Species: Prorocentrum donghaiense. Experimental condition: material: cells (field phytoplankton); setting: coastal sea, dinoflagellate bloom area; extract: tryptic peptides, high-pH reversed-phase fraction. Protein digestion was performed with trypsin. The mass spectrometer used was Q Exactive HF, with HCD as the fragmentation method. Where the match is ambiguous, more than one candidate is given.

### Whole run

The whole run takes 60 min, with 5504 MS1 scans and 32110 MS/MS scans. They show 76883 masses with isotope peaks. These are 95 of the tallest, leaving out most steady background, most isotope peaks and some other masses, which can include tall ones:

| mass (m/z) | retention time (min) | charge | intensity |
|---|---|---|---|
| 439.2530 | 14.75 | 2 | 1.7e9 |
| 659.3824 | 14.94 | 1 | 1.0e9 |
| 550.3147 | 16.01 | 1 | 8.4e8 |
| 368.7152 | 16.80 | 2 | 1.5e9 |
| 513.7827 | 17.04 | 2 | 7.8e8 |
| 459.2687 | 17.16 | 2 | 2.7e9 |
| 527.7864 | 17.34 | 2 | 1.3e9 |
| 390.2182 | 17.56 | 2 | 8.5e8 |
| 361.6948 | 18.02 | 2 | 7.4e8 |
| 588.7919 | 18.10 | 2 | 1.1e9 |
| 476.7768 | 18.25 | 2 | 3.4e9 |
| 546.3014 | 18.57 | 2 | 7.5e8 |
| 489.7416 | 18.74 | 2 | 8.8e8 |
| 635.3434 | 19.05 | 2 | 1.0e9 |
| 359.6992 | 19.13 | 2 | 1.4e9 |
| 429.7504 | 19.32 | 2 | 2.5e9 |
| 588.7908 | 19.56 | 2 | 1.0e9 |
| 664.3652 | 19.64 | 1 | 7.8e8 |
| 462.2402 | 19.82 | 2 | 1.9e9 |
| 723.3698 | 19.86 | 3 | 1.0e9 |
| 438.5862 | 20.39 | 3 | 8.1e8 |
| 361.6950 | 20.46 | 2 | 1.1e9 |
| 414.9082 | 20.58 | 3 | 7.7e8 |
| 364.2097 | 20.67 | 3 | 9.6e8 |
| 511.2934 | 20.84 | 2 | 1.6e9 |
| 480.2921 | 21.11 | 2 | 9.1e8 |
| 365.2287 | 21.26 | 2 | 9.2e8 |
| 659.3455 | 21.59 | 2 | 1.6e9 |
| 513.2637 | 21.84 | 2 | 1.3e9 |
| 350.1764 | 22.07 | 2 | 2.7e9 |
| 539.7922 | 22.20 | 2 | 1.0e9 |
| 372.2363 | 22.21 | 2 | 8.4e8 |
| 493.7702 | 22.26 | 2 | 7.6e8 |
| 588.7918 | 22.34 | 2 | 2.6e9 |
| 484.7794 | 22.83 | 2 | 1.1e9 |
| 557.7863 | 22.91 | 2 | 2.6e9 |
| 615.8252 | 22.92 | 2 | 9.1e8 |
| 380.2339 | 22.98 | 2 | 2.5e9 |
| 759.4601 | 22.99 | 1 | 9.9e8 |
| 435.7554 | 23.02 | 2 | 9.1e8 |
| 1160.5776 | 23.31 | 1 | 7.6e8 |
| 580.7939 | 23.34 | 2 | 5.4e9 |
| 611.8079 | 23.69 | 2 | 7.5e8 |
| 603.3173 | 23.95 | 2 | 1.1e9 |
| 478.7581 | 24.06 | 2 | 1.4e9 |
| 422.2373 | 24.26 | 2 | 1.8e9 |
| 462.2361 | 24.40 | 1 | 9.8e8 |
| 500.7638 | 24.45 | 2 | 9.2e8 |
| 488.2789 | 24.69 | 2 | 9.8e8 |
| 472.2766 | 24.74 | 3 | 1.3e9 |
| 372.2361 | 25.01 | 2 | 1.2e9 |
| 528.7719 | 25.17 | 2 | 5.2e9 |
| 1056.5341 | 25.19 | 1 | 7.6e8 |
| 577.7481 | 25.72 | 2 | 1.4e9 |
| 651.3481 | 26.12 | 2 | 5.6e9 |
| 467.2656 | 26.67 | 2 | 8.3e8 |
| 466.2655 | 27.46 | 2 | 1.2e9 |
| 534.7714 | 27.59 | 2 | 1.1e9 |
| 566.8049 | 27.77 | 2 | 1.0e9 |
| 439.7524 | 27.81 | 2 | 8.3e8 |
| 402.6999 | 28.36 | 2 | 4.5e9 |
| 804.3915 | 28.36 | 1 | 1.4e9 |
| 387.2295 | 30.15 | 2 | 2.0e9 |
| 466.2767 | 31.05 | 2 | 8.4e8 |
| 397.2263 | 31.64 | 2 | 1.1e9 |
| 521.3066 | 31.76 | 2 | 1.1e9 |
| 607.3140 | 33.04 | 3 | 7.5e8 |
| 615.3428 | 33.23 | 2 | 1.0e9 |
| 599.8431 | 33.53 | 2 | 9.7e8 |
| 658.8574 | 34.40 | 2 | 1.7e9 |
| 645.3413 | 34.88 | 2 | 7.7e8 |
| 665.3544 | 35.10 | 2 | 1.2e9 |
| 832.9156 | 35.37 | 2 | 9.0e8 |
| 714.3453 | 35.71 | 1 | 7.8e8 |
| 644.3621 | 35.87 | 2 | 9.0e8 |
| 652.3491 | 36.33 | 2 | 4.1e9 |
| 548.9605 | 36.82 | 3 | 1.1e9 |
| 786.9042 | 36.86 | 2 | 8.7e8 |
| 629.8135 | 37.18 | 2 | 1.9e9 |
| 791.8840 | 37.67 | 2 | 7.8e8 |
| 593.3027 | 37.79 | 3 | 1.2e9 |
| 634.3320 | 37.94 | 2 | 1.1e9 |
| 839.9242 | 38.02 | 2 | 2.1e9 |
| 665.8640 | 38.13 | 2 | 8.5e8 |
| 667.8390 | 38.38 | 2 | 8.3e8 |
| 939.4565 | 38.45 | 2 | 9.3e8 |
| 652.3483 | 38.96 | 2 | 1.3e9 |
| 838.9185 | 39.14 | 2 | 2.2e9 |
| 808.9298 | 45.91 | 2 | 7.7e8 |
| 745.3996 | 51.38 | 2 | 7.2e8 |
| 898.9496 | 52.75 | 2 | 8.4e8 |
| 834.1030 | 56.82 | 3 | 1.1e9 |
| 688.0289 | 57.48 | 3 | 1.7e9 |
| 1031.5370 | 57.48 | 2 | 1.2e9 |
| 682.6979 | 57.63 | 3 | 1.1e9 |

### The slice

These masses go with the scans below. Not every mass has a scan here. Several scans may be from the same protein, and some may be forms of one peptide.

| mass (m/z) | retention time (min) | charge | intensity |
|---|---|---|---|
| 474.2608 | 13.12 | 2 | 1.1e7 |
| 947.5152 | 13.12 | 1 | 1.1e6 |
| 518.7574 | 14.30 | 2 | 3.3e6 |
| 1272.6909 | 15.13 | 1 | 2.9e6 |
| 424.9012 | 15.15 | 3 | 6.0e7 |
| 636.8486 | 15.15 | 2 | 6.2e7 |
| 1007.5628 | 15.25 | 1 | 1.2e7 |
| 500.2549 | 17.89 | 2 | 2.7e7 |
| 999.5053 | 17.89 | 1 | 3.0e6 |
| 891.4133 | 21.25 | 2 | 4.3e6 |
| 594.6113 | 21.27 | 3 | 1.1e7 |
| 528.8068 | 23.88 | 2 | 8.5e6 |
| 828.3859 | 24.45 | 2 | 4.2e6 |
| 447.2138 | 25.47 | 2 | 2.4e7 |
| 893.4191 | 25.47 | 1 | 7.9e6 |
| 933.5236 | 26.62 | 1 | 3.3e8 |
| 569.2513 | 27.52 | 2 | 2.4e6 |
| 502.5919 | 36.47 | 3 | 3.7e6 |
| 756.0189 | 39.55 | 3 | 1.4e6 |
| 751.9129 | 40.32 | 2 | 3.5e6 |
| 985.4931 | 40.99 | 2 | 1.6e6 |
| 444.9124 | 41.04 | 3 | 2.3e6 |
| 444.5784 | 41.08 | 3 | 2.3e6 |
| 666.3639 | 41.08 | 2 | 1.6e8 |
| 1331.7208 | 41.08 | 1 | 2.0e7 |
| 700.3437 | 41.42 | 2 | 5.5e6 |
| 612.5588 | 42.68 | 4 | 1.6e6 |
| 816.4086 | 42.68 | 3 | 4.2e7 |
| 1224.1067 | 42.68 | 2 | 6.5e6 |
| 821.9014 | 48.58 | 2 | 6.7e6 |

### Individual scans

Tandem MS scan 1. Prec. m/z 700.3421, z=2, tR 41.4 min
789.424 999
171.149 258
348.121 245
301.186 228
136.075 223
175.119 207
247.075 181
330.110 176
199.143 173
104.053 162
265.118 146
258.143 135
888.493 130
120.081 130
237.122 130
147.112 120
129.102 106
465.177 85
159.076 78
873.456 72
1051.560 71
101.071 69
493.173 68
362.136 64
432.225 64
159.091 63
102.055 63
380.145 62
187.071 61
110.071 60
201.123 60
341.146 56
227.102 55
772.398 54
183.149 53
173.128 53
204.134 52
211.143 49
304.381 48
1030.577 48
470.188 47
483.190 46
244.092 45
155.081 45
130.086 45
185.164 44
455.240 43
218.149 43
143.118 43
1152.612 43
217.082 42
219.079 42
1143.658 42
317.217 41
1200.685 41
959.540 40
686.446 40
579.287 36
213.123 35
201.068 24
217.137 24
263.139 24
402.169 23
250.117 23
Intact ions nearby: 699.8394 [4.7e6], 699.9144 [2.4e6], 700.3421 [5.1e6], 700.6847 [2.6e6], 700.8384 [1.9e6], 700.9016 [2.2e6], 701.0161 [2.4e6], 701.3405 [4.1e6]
Interpretation: MDTYVPLFQER selected as M+1
Confidence in the match: 99%
Other candidates: none found
Source protein: fumarate hydratase (PCOR1329_LOCUS29434, A0ABN9SH53, Prorocentrum cordatum)
Peak labels: Q immonium (101.071); E immonium (102.055); M immonium (104.053); F immonium (120.081); Y immonium (136.075); y1 (175.119); int PL-CO (183.149); int PL (211.143); int DT (217.082); a2 (219.079); int TY-CO (237.122); b2 (247.075); int YV (263.139); int TY (265.118); b3-H2O (330.110); b3 (348.121); int DTY-H2O (362.136); int DTY (380.145); y3 (432.225); b4-H2O (493.173); y4 (579.287); y6-NH3 (772.398); y6 (789.424); y7 (888.493); y8 (1051.560); y9 (1152.612)

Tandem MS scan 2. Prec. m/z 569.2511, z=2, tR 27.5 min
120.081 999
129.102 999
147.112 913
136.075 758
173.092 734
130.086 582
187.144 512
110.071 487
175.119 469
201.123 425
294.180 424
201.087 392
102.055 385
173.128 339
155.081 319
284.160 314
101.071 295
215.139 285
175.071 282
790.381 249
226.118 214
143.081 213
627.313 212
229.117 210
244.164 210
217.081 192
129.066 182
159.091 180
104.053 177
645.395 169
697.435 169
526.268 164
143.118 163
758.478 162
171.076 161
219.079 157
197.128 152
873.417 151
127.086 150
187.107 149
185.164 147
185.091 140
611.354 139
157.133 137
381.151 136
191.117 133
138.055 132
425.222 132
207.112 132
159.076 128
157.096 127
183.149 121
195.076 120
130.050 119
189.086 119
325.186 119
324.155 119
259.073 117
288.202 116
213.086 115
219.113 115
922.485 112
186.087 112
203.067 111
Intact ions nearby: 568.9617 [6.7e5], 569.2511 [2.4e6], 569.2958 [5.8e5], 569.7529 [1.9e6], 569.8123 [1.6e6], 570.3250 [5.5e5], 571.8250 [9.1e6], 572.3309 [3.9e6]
Interpretation: AEM(ox)YTTMFK
Confidence in the match: 99%
Other candidates: none found
Source protein: Uncharacterized protein (PCOR1329_LOCUS47533, A0ABN9UD79, Prorocentrum cordatum)
Peak labels: E immonium (102.055); M immonium (104.053); F immonium (120.081); y1-H2O (129.102); y1-NH3 (130.086); Y immonium (136.075); y1 (147.112); a2 (173.092); b2 (201.087); y2 (294.180); y3 (425.222); y4 (526.268); y5 (627.313); y6 (790.381); y7-CH4SO (873.417)

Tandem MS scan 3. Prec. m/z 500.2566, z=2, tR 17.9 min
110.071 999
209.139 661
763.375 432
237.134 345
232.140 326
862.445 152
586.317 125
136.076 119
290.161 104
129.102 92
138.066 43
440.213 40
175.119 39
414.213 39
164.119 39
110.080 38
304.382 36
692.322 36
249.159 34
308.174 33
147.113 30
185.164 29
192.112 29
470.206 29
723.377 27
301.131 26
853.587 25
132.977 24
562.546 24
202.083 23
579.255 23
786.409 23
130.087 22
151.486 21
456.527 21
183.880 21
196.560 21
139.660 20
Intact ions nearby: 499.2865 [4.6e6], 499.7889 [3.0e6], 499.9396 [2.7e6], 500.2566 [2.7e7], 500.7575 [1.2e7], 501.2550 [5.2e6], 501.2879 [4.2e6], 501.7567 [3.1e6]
Interpretation: HVALMTDGR
Confidence in the match: 98%
Other candidates: none found
Source protein: dihydroxy-acid dehydratase (PCOR1329_LOCUS78487, A0ABN9XSH3, Prorocentrum cordatum)
Peak labels: H immonium (110.071); y1 (175.119); a2 (209.139); y2 (232.140); b2 (237.134); b3-H2O (290.161); b3 (308.174); y5 (579.255); y7 (763.375); y8 (862.445)

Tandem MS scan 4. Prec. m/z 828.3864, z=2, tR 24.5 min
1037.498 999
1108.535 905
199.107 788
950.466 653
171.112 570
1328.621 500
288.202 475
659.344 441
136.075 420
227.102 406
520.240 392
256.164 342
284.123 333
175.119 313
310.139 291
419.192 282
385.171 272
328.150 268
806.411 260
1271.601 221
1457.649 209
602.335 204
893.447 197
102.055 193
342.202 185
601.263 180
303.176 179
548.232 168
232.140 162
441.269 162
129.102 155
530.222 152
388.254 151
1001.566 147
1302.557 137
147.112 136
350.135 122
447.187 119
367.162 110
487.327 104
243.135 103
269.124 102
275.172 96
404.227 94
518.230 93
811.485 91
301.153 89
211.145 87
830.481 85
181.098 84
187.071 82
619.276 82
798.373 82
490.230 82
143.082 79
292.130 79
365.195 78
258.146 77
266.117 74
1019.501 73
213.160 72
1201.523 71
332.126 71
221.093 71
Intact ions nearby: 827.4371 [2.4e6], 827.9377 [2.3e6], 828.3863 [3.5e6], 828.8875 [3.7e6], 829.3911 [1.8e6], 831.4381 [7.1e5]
Interpretation: TPEGYASGSFGPTTAGR
Confidence in the match: 99%
Other candidates: none found
Source protein: fumarate hydratase (PCOR1329_LOCUS29434, A0ABN9SH53, Prorocentrum cordatum)
Peak labels: E immonium (102.055); Y immonium (136.075); a2 (171.112); y1 (175.119); b2-H2O (181.098); int EG (187.071); b2 (199.107); int GY (221.093); int PE (227.102); y2 (232.140); int PEG (284.123); int GYA (292.130); y3 (303.176); b3-H2O (310.139); b3 (328.150); int EGY-H2O (332.126); int EGY (350.135); b4-H2O (367.162); b4 (385.171); y4 (404.227); int PEGY (447.187); a5 (520.240); b5-H2O (530.222); b5 (548.232); b6-H2O (601.263); b6 (619.276); y7 (659.344); y8 (806.411); y9 (893.447); y10 (950.466); y11 (1037.498); y12 (1108.535); y13 (1271.601); y14 (1328.621); y15 (1457.649)

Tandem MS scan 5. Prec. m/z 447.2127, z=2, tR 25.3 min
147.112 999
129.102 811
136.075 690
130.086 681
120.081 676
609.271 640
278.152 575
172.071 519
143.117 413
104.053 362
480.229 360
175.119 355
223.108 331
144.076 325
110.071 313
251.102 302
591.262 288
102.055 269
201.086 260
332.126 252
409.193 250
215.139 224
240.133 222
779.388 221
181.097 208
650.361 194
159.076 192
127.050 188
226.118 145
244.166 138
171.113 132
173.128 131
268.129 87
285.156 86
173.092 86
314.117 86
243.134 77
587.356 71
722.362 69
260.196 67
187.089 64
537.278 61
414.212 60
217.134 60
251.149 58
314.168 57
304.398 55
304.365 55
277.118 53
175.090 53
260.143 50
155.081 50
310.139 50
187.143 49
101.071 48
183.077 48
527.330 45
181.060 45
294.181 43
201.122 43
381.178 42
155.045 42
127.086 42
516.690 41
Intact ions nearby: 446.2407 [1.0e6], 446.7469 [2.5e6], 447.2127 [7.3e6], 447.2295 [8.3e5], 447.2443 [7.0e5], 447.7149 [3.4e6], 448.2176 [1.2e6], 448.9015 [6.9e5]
Interpretation: NGLEAMMK
Confidence in the match: 99%
Other candidates: none found
Source protein: Uncharacterized protein (PCOR1329_LOCUS64377, A0ABN9W615, Prorocentrum cordatum)
Peak labels: E immonium (102.055); M immonium (104.053); y1-H2O (129.102); y1-NH3 (130.086); int GL-CO (143.117); a2 (144.076); y1 (147.112); b2-NH3 (155.045); int GL (171.113); b2 (172.071); int EA-CO (173.092); int EA-H2O (183.077); int EA (201.086); int LE-CO (215.139); int LE (243.134); y2-H2O (260.143); b3-NH3 (268.129); y2 (278.152); b3 (285.156); int EAM-H2O (314.117); int LEA (314.168); int EAM (332.126); y3 (409.193); y4 (480.229); y5-H2O (591.262); y5 (609.271); y6 (722.362)

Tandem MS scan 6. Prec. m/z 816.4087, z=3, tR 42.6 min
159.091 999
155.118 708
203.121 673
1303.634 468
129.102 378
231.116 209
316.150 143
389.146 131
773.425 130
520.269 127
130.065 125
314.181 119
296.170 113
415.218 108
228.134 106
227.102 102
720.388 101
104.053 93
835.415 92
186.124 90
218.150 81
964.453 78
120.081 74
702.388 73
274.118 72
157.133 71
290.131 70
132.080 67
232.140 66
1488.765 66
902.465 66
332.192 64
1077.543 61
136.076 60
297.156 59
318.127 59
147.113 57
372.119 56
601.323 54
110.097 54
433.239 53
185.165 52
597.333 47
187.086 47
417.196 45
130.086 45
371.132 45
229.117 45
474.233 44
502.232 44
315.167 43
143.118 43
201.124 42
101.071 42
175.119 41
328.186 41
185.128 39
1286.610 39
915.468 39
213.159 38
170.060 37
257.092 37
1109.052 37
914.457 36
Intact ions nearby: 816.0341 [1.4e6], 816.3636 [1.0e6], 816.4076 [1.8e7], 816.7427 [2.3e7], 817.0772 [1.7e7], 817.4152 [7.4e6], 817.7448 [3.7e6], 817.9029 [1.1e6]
Interpretation: VMWSDLVQGKPELEDSLSTNAK
Confidence in the match: 99%
Other candidates: none found
Source protein: Uncharacterized protein (PCOR1329_LOCUS47533, A0ABN9UD79, Prorocentrum cordatum)
Peak labels: Q immonium (101.071); M immonium (104.053); y1-H2O (129.102); y1-NH3 (130.086); y1 (147.113); W immonium (159.091); int LV-CO (185.165); int GK (186.124); y2-NH3 (201.124); a2 (203.121); int LV (213.159); y2 (218.150); int PE (227.102); int VQ (228.134); int DL (229.117); b2 (231.116); int WS (274.118); int MW-CO (290.131); y3-H2O (314.181); y3-NH3 (315.167); int SDL (316.150); int MW (318.127); int DLV (328.186); y3 (332.192); int WSD-H2O (371.132); int WSD (389.146); int SDLV (415.218); b3 (417.196); y4 (433.239); int WSDL (502.232); y5 (520.269); y7 (720.388); y8 (835.415); y9 (964.453); y10 (1077.543); y20(2+) (1109.052); y12-NH3 (1286.610); y12 (1303.634); y14 (1488.765)

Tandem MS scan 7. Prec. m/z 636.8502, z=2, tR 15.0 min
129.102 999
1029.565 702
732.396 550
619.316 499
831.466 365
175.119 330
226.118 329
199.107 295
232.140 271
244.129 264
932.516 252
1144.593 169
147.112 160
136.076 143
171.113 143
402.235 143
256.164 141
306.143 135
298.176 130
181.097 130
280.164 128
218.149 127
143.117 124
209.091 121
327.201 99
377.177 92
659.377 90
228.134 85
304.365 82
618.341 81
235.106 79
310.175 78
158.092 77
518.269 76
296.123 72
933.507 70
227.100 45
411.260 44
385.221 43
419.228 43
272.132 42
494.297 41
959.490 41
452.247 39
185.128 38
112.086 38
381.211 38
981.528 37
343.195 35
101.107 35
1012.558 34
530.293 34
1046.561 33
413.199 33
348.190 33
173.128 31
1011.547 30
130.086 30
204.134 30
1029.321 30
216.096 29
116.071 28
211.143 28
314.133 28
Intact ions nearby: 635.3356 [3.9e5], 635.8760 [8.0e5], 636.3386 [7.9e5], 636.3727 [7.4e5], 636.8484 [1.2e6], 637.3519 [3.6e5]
Interpretation: KDPTVITNTQR
Confidence in the match: 99%
Other candidates: none found
Source protein: Phosphoglycerate kinase (PCOR1329_LOCUS60961, A0ABN9VWM9, Prorocentrum cordatum)
Peak labels: a1 (101.107); R-NH3 immonium (112.086); y1-NH3 (158.092); int PT-CO (171.113); y1 (175.119); int PT-H2O (181.097); int PT (199.107); int TN (216.096); b2-H2O (226.118); b2-NH3 (227.100); b2 (244.129); int PTV-H2O (280.164); int DPT-H2O (296.123); int PTV (298.176); int DPT (314.133); int PTVI (411.260); int DPTV (413.199); y4 (518.269); y5 (619.316); y6 (732.396); y7 (831.466); y8 (932.516); y9-H2O (1011.547); y9-H2O iso1 (1012.558); y9 (1029.565); y10 (1144.593)

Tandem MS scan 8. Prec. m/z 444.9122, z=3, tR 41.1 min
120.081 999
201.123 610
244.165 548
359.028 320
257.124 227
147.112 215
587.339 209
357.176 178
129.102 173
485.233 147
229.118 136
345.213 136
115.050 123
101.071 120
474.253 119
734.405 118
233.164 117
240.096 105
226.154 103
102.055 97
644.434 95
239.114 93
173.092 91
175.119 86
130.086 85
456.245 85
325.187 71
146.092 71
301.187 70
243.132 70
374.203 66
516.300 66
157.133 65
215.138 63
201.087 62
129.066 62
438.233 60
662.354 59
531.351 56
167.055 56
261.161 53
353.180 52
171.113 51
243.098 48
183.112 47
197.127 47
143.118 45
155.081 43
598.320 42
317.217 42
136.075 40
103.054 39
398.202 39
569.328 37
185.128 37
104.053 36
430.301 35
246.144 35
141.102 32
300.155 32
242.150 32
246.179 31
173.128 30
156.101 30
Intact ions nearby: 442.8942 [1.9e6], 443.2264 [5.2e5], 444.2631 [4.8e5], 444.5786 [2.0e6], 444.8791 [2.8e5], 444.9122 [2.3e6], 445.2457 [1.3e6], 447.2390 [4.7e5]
Interpretation: DIQQIFIETPK selected as M+1
Confidence in the match: 99%
Other candidates: none found
Source protein: RNA helicase (PCOR1329_LOCUS81973, A0ABN9Y2S5, Prorocentrum cordatum)
Peak labels: Q immonium (101.071); E immonium (102.055); F immonium (120.081); y1-H2O (129.102); y1-NH3 (130.086); y1 (147.112); a2 (201.123); int IE-CO (215.138); y2-H2O (226.154); b2 (229.118); int IF-CO (233.164); int IQ (242.150); int IE (243.132); y2 (244.165); int QQ (257.124); int IF (261.161); y3 (345.213); b3 (357.176); y4-H2O (456.245); y4 (474.253); b4 (485.233); y5-H2O (569.328); y5 (587.339); b5 (598.320); y6 (734.405)

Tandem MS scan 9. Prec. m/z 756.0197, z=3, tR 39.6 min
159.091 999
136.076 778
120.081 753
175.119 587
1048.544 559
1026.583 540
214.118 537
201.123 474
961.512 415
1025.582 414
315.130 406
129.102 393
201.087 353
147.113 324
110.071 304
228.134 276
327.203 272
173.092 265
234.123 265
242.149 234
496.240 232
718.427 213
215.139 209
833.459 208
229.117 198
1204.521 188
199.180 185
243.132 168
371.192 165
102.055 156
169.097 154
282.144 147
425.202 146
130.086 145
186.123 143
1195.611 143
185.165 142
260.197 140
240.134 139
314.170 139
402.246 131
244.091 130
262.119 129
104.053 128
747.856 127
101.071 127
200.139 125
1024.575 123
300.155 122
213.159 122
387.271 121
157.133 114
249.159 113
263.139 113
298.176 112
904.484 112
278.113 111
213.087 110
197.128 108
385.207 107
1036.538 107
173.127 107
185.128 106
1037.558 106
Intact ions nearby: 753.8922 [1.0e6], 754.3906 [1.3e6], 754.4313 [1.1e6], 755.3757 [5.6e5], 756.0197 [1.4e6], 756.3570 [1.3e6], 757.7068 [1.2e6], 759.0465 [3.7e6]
Interpretation: VNIVINYDMPDDSDSYLHR
Confidence in the match: 60%
Other candidates: none found
Source protein: a variant or close relative of RNA helicase (PCOR1329_LOCUS81973, A0ABN9Y2S5, Prorocentrum cordatum), if the peptide is right
Peak labels: M immonium (104.053); H immonium (110.071); Y immonium (136.076); y1 (175.119); a2 (186.123); b2 (214.118); b3 (327.203); y10 (1204.521)

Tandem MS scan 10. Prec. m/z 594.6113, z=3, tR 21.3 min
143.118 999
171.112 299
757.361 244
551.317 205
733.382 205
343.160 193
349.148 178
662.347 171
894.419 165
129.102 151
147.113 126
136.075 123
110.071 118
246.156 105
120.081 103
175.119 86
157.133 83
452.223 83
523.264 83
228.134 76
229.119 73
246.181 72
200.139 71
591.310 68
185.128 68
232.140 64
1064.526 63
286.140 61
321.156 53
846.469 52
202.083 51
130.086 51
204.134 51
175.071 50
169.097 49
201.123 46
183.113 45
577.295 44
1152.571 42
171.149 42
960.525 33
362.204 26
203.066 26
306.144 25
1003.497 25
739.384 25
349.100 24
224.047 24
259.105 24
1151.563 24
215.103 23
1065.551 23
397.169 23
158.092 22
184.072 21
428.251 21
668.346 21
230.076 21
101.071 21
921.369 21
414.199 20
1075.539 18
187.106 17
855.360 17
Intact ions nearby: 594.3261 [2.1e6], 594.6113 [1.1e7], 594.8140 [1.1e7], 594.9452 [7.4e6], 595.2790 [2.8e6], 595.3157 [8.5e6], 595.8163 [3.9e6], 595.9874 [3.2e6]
Interpretation: AVDSSGNSGLHYAAGYGR
Confidence in the match: 99%
Other candidates: none found
Source protein: Uncharacterized protein (PCOR1329_LOCUS64377, A0ABN9W615, Prorocentrum cordatum)
Peak labels: H immonium (110.071); Y immonium (136.075); a2 (143.118); y1-NH3 (158.092); b2 (171.112); int SS (175.071); y1 (175.119); int NS-H2O (184.072); int VD-CO (187.106); int NS (202.083); int DS (203.066); int VD (215.103); y2 (232.140); int SGN (259.105); b3 (286.140); int YAA (306.144); int AGYG (349.148); y4 (452.223); y5 (523.264); y7 (757.361); y8 (894.419); y10 (1064.526); y11 (1151.563)

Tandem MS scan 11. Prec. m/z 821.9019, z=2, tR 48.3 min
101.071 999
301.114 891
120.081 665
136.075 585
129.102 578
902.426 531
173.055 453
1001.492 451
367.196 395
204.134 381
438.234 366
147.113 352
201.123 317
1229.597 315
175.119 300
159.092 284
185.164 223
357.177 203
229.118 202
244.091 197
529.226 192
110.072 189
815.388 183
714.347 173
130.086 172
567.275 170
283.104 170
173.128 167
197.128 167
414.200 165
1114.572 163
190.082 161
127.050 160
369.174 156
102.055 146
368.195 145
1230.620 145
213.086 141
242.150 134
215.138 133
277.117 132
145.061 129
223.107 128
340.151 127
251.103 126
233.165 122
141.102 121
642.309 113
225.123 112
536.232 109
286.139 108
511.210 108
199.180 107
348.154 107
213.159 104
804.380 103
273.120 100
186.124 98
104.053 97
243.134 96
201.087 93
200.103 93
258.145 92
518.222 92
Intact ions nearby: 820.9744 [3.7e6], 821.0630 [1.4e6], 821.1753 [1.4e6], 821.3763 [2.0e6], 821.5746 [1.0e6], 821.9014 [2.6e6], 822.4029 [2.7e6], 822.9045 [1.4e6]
Interpretation: GDQLDIVSTFEAYGK
Confidence in the match: 99%
Other candidates: none found
Source protein: dihydroxy-acid dehydratase (PCOR1329_LOCUS78487, A0ABN9XSH3, Prorocentrum cordatum)
Peak labels: Q immonium (101.071); E immonium (102.055); F immonium (120.081); y1-H2O (129.102); y1-NH3 (130.086); Y immonium (136.075); a2 (145.061); y1 (147.113); b2 (173.055); int IV-CO (185.164); y2-H2O (186.124); int EA (201.087); int LD-CO (201.123); y2 (204.134); int IV (213.159); int LD (229.118); int QL (242.150); int DQ (244.091); a3 (273.120); int FE (277.117); b3-H2O (283.104); b3 (301.114); int FEA (348.154); int DQL (357.177); y3 (367.196); b4 (414.200); y4 (438.234); b5-H2O (511.210); b5 (529.226); y5 (567.275); b6 (642.309); y6 (714.347); y7 (815.388); y8 (902.426); y9 (1001.492); y10 (1114.572); y11 (1229.597)

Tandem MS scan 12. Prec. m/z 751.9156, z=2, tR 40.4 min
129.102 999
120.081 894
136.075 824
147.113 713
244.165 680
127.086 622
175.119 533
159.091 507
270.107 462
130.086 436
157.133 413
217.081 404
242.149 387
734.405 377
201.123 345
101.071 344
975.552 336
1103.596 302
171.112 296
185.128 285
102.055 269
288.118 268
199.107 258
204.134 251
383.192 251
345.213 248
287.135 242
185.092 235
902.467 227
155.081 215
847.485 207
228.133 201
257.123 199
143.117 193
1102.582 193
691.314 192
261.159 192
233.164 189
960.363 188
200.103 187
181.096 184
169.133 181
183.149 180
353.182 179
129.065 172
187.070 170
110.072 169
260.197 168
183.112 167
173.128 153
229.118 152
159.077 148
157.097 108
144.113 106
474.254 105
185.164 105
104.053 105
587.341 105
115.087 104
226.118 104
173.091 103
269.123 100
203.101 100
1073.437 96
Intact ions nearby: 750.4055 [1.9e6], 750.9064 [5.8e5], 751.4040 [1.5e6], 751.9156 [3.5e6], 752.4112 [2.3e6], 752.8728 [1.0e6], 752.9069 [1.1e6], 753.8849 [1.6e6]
Interpretation: K(carb)DIQQIFIETPK
Confidence in the match: 80%
Other candidates: (carb)-KDIQQIFIETPK, 10%
The peaks do not settle the modification site.
Source protein: RNA helicase (PCOR1329_LOCUS81973, A0ABN9Y2S5, Prorocentrum cordatum)
Peak labels, assuming the first: Q immonium (101.071); E immonium (102.055); F immonium (120.081); y1-H2O (129.102); y1-NH3 (130.086); a1 (144.113); y1 (147.113); y2 (244.165); b2-H2O (269.123); b2-NH3 (270.107); b2 (287.135); y3 (345.213); b3-NH3 (383.192); y4 (474.254); y5 (587.341); y6 (734.405); y7 (847.485); y8 (975.552); y9 (1103.596)

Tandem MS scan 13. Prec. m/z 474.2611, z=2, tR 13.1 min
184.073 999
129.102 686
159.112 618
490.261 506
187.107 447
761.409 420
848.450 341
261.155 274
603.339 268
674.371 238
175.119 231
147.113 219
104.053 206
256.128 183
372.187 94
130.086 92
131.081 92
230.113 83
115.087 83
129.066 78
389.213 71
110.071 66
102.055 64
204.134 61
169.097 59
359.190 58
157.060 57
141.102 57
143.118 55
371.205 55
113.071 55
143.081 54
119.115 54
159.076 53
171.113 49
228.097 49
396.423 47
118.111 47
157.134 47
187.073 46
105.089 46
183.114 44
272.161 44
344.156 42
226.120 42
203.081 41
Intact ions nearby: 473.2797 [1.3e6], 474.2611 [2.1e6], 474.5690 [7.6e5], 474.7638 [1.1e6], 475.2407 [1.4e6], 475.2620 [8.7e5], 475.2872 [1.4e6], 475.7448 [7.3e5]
Interpretation: VSSAITQNK
Confidence in the match: 99%
Other candidates: none found
Source protein: dihydroxy-acid dehydratase (PCOR1329_LOCUS78487, A0ABN9XSH3, Prorocentrum cordatum)
Peak labels: y1-H2O (129.102); y1-NH3 (130.086); int SA-CO (131.081); y1 (147.113); int SA (159.076); a2 (159.112); b2-H2O (169.097); b2 (187.107); int TQ (230.113); b3-H2O (256.128); y2 (261.155); int SAI (272.161); int TQN (344.156); int SSAI (359.190); y3-H2O (371.205); y3-NH3 (372.187); y3 (389.213); y4 (490.261); y5 (603.339); y6 (674.371); y7 (761.409); y8 (848.450)

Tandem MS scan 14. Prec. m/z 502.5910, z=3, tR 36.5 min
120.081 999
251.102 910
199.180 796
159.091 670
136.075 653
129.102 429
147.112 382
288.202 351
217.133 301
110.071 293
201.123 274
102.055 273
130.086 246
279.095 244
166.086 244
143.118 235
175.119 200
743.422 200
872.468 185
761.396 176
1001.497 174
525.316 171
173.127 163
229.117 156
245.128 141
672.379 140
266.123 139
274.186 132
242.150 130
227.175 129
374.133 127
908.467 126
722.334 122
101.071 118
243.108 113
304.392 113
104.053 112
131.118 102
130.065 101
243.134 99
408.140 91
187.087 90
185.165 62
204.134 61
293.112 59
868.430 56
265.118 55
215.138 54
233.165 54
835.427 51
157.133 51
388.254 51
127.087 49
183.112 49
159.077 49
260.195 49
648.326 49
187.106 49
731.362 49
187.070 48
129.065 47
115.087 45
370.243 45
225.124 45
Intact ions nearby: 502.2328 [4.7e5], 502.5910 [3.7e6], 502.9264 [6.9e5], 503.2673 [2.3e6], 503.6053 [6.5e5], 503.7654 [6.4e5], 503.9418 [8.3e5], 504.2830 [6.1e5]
Interpretation: LLDYEEAFHQIK
Confidence in the match: 99%
Other candidates: none found
Source protein: ODAD1 central coiled coil region domain-containing protein (PCOR1329_LOCUS67103, A0ABN9WKH6, Prorocentrum cordatum)
Peak labels: Q immonium (101.071); E immonium (102.055); H immonium (110.071); F immonium (120.081); y1-H2O (129.102); y1-NH3 (130.086); Y immonium (136.075); y1 (147.112); a2 (199.180); b2 (227.175); y2 (260.195); y3-H2O (370.243); y3 (388.254); int DYE (408.140); y4 (525.316); y5 (672.379); y6 (743.422); y7 (872.468); y8 (1001.497)

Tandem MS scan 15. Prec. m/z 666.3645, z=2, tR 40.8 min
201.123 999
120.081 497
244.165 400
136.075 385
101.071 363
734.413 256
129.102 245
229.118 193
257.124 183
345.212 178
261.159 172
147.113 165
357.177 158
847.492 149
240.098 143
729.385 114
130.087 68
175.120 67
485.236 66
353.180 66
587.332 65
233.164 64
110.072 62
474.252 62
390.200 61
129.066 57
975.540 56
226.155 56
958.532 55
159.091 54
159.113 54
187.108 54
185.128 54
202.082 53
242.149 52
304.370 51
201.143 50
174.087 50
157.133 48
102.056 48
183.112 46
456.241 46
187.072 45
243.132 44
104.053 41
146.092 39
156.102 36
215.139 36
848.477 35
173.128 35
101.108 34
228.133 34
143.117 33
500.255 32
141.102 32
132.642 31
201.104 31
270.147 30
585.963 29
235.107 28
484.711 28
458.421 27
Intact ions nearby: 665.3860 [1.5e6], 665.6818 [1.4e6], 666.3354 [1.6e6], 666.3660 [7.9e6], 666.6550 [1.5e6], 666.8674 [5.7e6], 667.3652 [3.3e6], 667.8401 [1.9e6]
Interpretation: DIQQIFIETPK
Confidence in the match: 99%
Other candidates: none found
Source protein: RNA helicase (PCOR1329_LOCUS81973, A0ABN9Y2S5, Prorocentrum cordatum)
Peak labels: Q immonium (101.071); K immonium (101.108); E immonium (102.056); F immonium (120.081); y1-H2O (129.102); y1-NH3 (130.087); y1 (147.113); a2 (201.123); int IE-CO (215.139); y2-H2O (226.155); b2 (229.118); int IF-CO (233.164); int IQ (242.149); int IE (243.132); y2 (244.165); int QQ (257.124); int IF (261.159); y3 (345.212); b3 (357.177); int FIE (390.200); y4-H2O (456.241); y4 (474.252); b4 (485.236); y5 (587.332); y6 (734.413); y7 (847.492); y8-NH3 (958.532); y8 (975.540)

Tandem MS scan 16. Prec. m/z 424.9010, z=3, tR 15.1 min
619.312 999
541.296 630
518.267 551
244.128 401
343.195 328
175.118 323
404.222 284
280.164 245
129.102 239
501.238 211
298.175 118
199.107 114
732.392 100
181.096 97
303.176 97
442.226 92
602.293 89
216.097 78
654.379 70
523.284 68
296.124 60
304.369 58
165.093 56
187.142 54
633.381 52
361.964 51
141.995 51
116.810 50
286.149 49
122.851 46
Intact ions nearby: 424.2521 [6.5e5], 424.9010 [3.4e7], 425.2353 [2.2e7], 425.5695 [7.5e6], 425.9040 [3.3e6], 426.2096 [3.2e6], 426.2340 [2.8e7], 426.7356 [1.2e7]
Same neutral mass as scan 7, in a different charge state and at about the same time. The peaks in common include scan 7's b2, y1, y4, y5 and y6.
Interpretation: KDPTVITNTQR
Confidence in the match: 99%
Other candidates: none found
Source protein: Phosphoglycerate kinase (PCOR1329_LOCUS60961, A0ABN9VWM9, Prorocentrum cordatum)
Peak labels: y1 (175.118); int PT-H2O (181.096); int PT (199.107); int TN (216.097); b2 (244.128); int PTV-H2O (280.164); y2-NH3 (286.149); int PTV (298.175); y2 (303.176); y3 (404.222); b4 (442.226); y4-NH3 (501.238); y4 (518.267); b5-H2O (523.284); b5 (541.296); y5-NH3 (602.293); y5 (619.312); b6 (654.379); y6 (732.392)

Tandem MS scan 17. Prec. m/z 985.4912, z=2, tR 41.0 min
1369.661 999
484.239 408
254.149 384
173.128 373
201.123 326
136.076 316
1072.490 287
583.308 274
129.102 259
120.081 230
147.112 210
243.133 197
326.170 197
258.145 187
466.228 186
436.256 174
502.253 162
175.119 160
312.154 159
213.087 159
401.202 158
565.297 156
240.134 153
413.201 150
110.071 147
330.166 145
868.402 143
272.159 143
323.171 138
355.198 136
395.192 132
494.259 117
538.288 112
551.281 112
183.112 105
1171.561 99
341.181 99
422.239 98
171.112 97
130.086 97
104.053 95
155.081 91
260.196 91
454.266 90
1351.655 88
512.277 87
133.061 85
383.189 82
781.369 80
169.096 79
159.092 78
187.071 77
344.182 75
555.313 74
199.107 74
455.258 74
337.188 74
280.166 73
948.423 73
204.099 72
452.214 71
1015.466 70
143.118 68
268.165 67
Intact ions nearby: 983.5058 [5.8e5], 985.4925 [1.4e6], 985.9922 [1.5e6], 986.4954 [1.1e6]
Interpretation: ASLETVPTVGFSTEEFQK
Confidence in the match: 99%
Other candidates: none found
Source protein: ADP-ribosylation factor-like protein 6 (PCOR1329_LOCUS76581, A0ABN9XGU6, Prorocentrum cordatum)
Peak labels: F immonium (120.081); y1-H2O (129.102); y1-NH3 (130.086); y1 (147.112); int PT-CO (171.112); int SL-CO (173.128); int SL-H2O (183.112); int PT (199.107); int SL (201.123); int LE (243.133); b3-H2O (254.149); y2-NH3 (258.145); b3 (272.159); int SLE-H2O (312.154); int LET-H2O (326.170); int SLE (330.166); int LET (344.182); int PTVG (355.198); b4-H2O (383.189); b4 (401.202); y3 (422.239); b5-H2O (484.239); b5 (502.253); y4 (551.281); b6-H2O (583.308); y6 (781.369); y7 (868.402); y8 (1015.466); y9 (1072.490); y10 (1171.561); y12-H2O (1351.655); y12 (1369.661)

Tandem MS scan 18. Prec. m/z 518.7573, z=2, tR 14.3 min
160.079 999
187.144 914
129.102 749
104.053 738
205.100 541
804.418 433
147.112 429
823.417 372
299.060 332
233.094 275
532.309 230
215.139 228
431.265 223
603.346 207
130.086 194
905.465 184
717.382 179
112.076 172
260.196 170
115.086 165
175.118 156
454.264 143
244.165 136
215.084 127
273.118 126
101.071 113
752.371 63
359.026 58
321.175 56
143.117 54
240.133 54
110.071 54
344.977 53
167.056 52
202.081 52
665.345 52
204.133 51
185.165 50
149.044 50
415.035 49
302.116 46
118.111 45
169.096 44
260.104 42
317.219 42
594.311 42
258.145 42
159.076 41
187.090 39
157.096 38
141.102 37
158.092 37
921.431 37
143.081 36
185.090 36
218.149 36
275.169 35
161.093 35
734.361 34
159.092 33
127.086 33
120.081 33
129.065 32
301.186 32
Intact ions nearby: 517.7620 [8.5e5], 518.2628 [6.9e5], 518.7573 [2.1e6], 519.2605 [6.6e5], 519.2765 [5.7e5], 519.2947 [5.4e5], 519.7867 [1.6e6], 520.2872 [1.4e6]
Interpretation: MTSNATGNLK
Confidence in the match: 75%
Other candidates: none found
Peak labels: M immonium (104.053); y1-H2O (129.102); y1-NH3 (130.086); y1 (147.112); a2 (205.100); b2-H2O (215.084); b2 (233.094); y5-NH3(2+) (258.145); y2 (260.196); int SNA (273.118); b3-H2O (302.116); y4 (431.265); y5 (532.309); y6 (603.346); y7 (717.382); y8 (804.418); y9 (905.465)

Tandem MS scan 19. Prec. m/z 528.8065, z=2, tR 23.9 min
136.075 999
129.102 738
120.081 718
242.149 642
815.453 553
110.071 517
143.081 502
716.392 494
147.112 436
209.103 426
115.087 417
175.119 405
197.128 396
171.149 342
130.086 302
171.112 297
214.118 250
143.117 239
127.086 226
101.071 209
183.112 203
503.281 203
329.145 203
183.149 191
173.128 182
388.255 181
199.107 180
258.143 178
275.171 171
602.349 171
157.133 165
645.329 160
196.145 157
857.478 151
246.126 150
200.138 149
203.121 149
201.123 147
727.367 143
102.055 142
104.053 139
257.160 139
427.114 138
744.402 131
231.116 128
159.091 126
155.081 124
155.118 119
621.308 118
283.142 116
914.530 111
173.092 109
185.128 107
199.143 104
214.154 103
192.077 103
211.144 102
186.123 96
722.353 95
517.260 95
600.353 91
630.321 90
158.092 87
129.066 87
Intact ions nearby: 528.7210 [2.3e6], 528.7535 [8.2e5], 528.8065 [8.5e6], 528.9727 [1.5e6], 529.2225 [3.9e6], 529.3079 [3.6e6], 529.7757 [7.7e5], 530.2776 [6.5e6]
Interpretation: AAVVNVDIQK
Confidence in the match: 99%
Other candidates: none found
Source protein: Isochorismatase-like domain-containing protein (PCOR1329_LOCUS15658, A0ABN9QXW2, Prorocentrum cordatum)
Peak labels: Q immonium (101.071); a2 (115.087); y1-H2O (129.102); y1-NH3 (130.086); b2 (143.081); y1 (147.112); a3 (214.154); b3 (242.149); y2-H2O (257.160); y2-NH3 (258.143); y2 (275.171); int NVD (329.145); y3 (388.255); y4 (503.281); y5 (602.349); y6 (716.392); y7 (815.453); y8 (914.530)

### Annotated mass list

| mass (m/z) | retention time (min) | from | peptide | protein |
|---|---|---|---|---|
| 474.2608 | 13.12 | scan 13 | VSSAITQNK | dihydroxy-acid dehydratase (A0ABN9XSH3) |
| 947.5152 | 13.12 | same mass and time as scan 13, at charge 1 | VSSAITQNK | dihydroxy-acid dehydratase (A0ABN9XSH3) |
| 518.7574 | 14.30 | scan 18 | MTSNATGNLK (uncertain) | - |
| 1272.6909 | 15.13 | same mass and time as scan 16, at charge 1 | KDPTVITNTQR | Phosphoglycerate kinase (A0ABN9VWM9) |
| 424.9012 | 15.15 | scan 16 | KDPTVITNTQR | Phosphoglycerate kinase (A0ABN9VWM9) |
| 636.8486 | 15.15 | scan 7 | KDPTVITNTQR | Phosphoglycerate kinase (A0ABN9VWM9) |
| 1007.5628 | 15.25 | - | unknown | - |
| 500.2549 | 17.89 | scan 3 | HVALMTDGR | dihydroxy-acid dehydratase (A0ABN9XSH3) |
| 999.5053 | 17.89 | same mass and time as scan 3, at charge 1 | HVALMTDGR | dihydroxy-acid dehydratase (A0ABN9XSH3) |
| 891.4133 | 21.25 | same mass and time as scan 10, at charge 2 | AVDSSGNSGLHYAAGYGR | Uncharacterized protein (A0ABN9W615) |
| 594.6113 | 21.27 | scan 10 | AVDSSGNSGLHYAAGYGR | Uncharacterized protein (A0ABN9W615) |
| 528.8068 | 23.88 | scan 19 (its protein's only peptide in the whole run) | AAVVNVDIQK | Isochorismatase-like domain-containing protein (A0ABN9QXW2) (rests on one peptide) |
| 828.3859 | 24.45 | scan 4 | TPEGYASGSFGPTTAGR | fumarate hydratase (A0ABN9SH53) |
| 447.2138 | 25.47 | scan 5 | NGLEAMMK | Uncharacterized protein (A0ABN9W615) |
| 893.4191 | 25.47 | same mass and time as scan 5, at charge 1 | NGLEAMMK | Uncharacterized protein (A0ABN9W615) |
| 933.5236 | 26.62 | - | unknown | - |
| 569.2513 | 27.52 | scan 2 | AEM(ox)YTTMFK | Uncharacterized protein (A0ABN9UD79) |
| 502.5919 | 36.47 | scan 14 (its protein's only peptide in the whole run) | LLDYEEAFHQIK | ODAD1 central coiled coil region domain-containing protein (A0ABN9WKH6) (rests on one peptide) |
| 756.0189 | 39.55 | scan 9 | VNIVINYDMPDDSDSYLHR (uncertain) | a variant or close relative of RNA helicase (A0ABN9Y2S5), if the peptide is right |
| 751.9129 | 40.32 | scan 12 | K(carb)DIQQIFIETPK (site uncertain) | RNA helicase (A0ABN9Y2S5) |
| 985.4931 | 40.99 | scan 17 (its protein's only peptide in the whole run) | ASLETVPTVGFSTEEFQK | ADP-ribosylation factor-like protein 6 (A0ABN9XGU6) (rests on one peptide) |
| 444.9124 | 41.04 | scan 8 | DIQQIFIETPK selected as M+1 | RNA helicase (A0ABN9Y2S5) |
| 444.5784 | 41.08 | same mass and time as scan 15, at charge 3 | DIQQIFIETPK | RNA helicase (A0ABN9Y2S5) |
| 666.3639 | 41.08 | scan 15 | DIQQIFIETPK | RNA helicase (A0ABN9Y2S5) |
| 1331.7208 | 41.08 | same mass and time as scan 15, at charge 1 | DIQQIFIETPK | RNA helicase (A0ABN9Y2S5) |
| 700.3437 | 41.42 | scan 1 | MDTYVPLFQER selected as M+1 | fumarate hydratase (A0ABN9SH53) |
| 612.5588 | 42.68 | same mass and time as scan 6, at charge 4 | VMWSDLVQGKPELEDSLSTNAK | Uncharacterized protein (A0ABN9UD79) |
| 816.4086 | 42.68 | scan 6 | VMWSDLVQGKPELEDSLSTNAK | Uncharacterized protein (A0ABN9UD79) |
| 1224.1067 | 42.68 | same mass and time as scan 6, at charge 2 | VMWSDLVQGKPELEDSLSTNAK | Uncharacterized protein (A0ABN9UD79) |
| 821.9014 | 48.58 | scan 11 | GDQLDIVSTFEAYGK | dihydroxy-acid dehydratase (A0ABN9XSH3) |

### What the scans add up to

- Scans 1 and 4: 2 peptides of fumarate hydratase (PCOR1329_LOCUS29434, A0ABN9SH53, Prorocentrum cordatum). These scans cover residues 483-510 of its 596 residues.
- Scans 2 and 6: 2 peptides of Uncharacterized protein (PCOR1329_LOCUS47533, A0ABN9UD79, Prorocentrum cordatum). These scans cover residues 32-53 and 57-65 of its 211 residues.
- Scans 3, 11 and 13: 3 peptides of dihydroxy-acid dehydratase (PCOR1329_LOCUS78487, A0ABN9XSH3, Prorocentrum cordatum). These scans cover residues 21-29, 173-187 and 480-488 of its 581 residues.
- Scans 5 and 10: 2 peptides of Uncharacterized protein (PCOR1329_LOCUS64377, A0ABN9W615, Prorocentrum cordatum). These scans cover residues 154-161 and 254-271 of its 317 residues.
- Scans 8, 12 and 15: 2 peptides of RNA helicase (PCOR1329_LOCUS81973, A0ABN9Y2S5, Prorocentrum cordatum). These scans cover residues 202-213 of its 419 residues. Scan 9 may belong here too.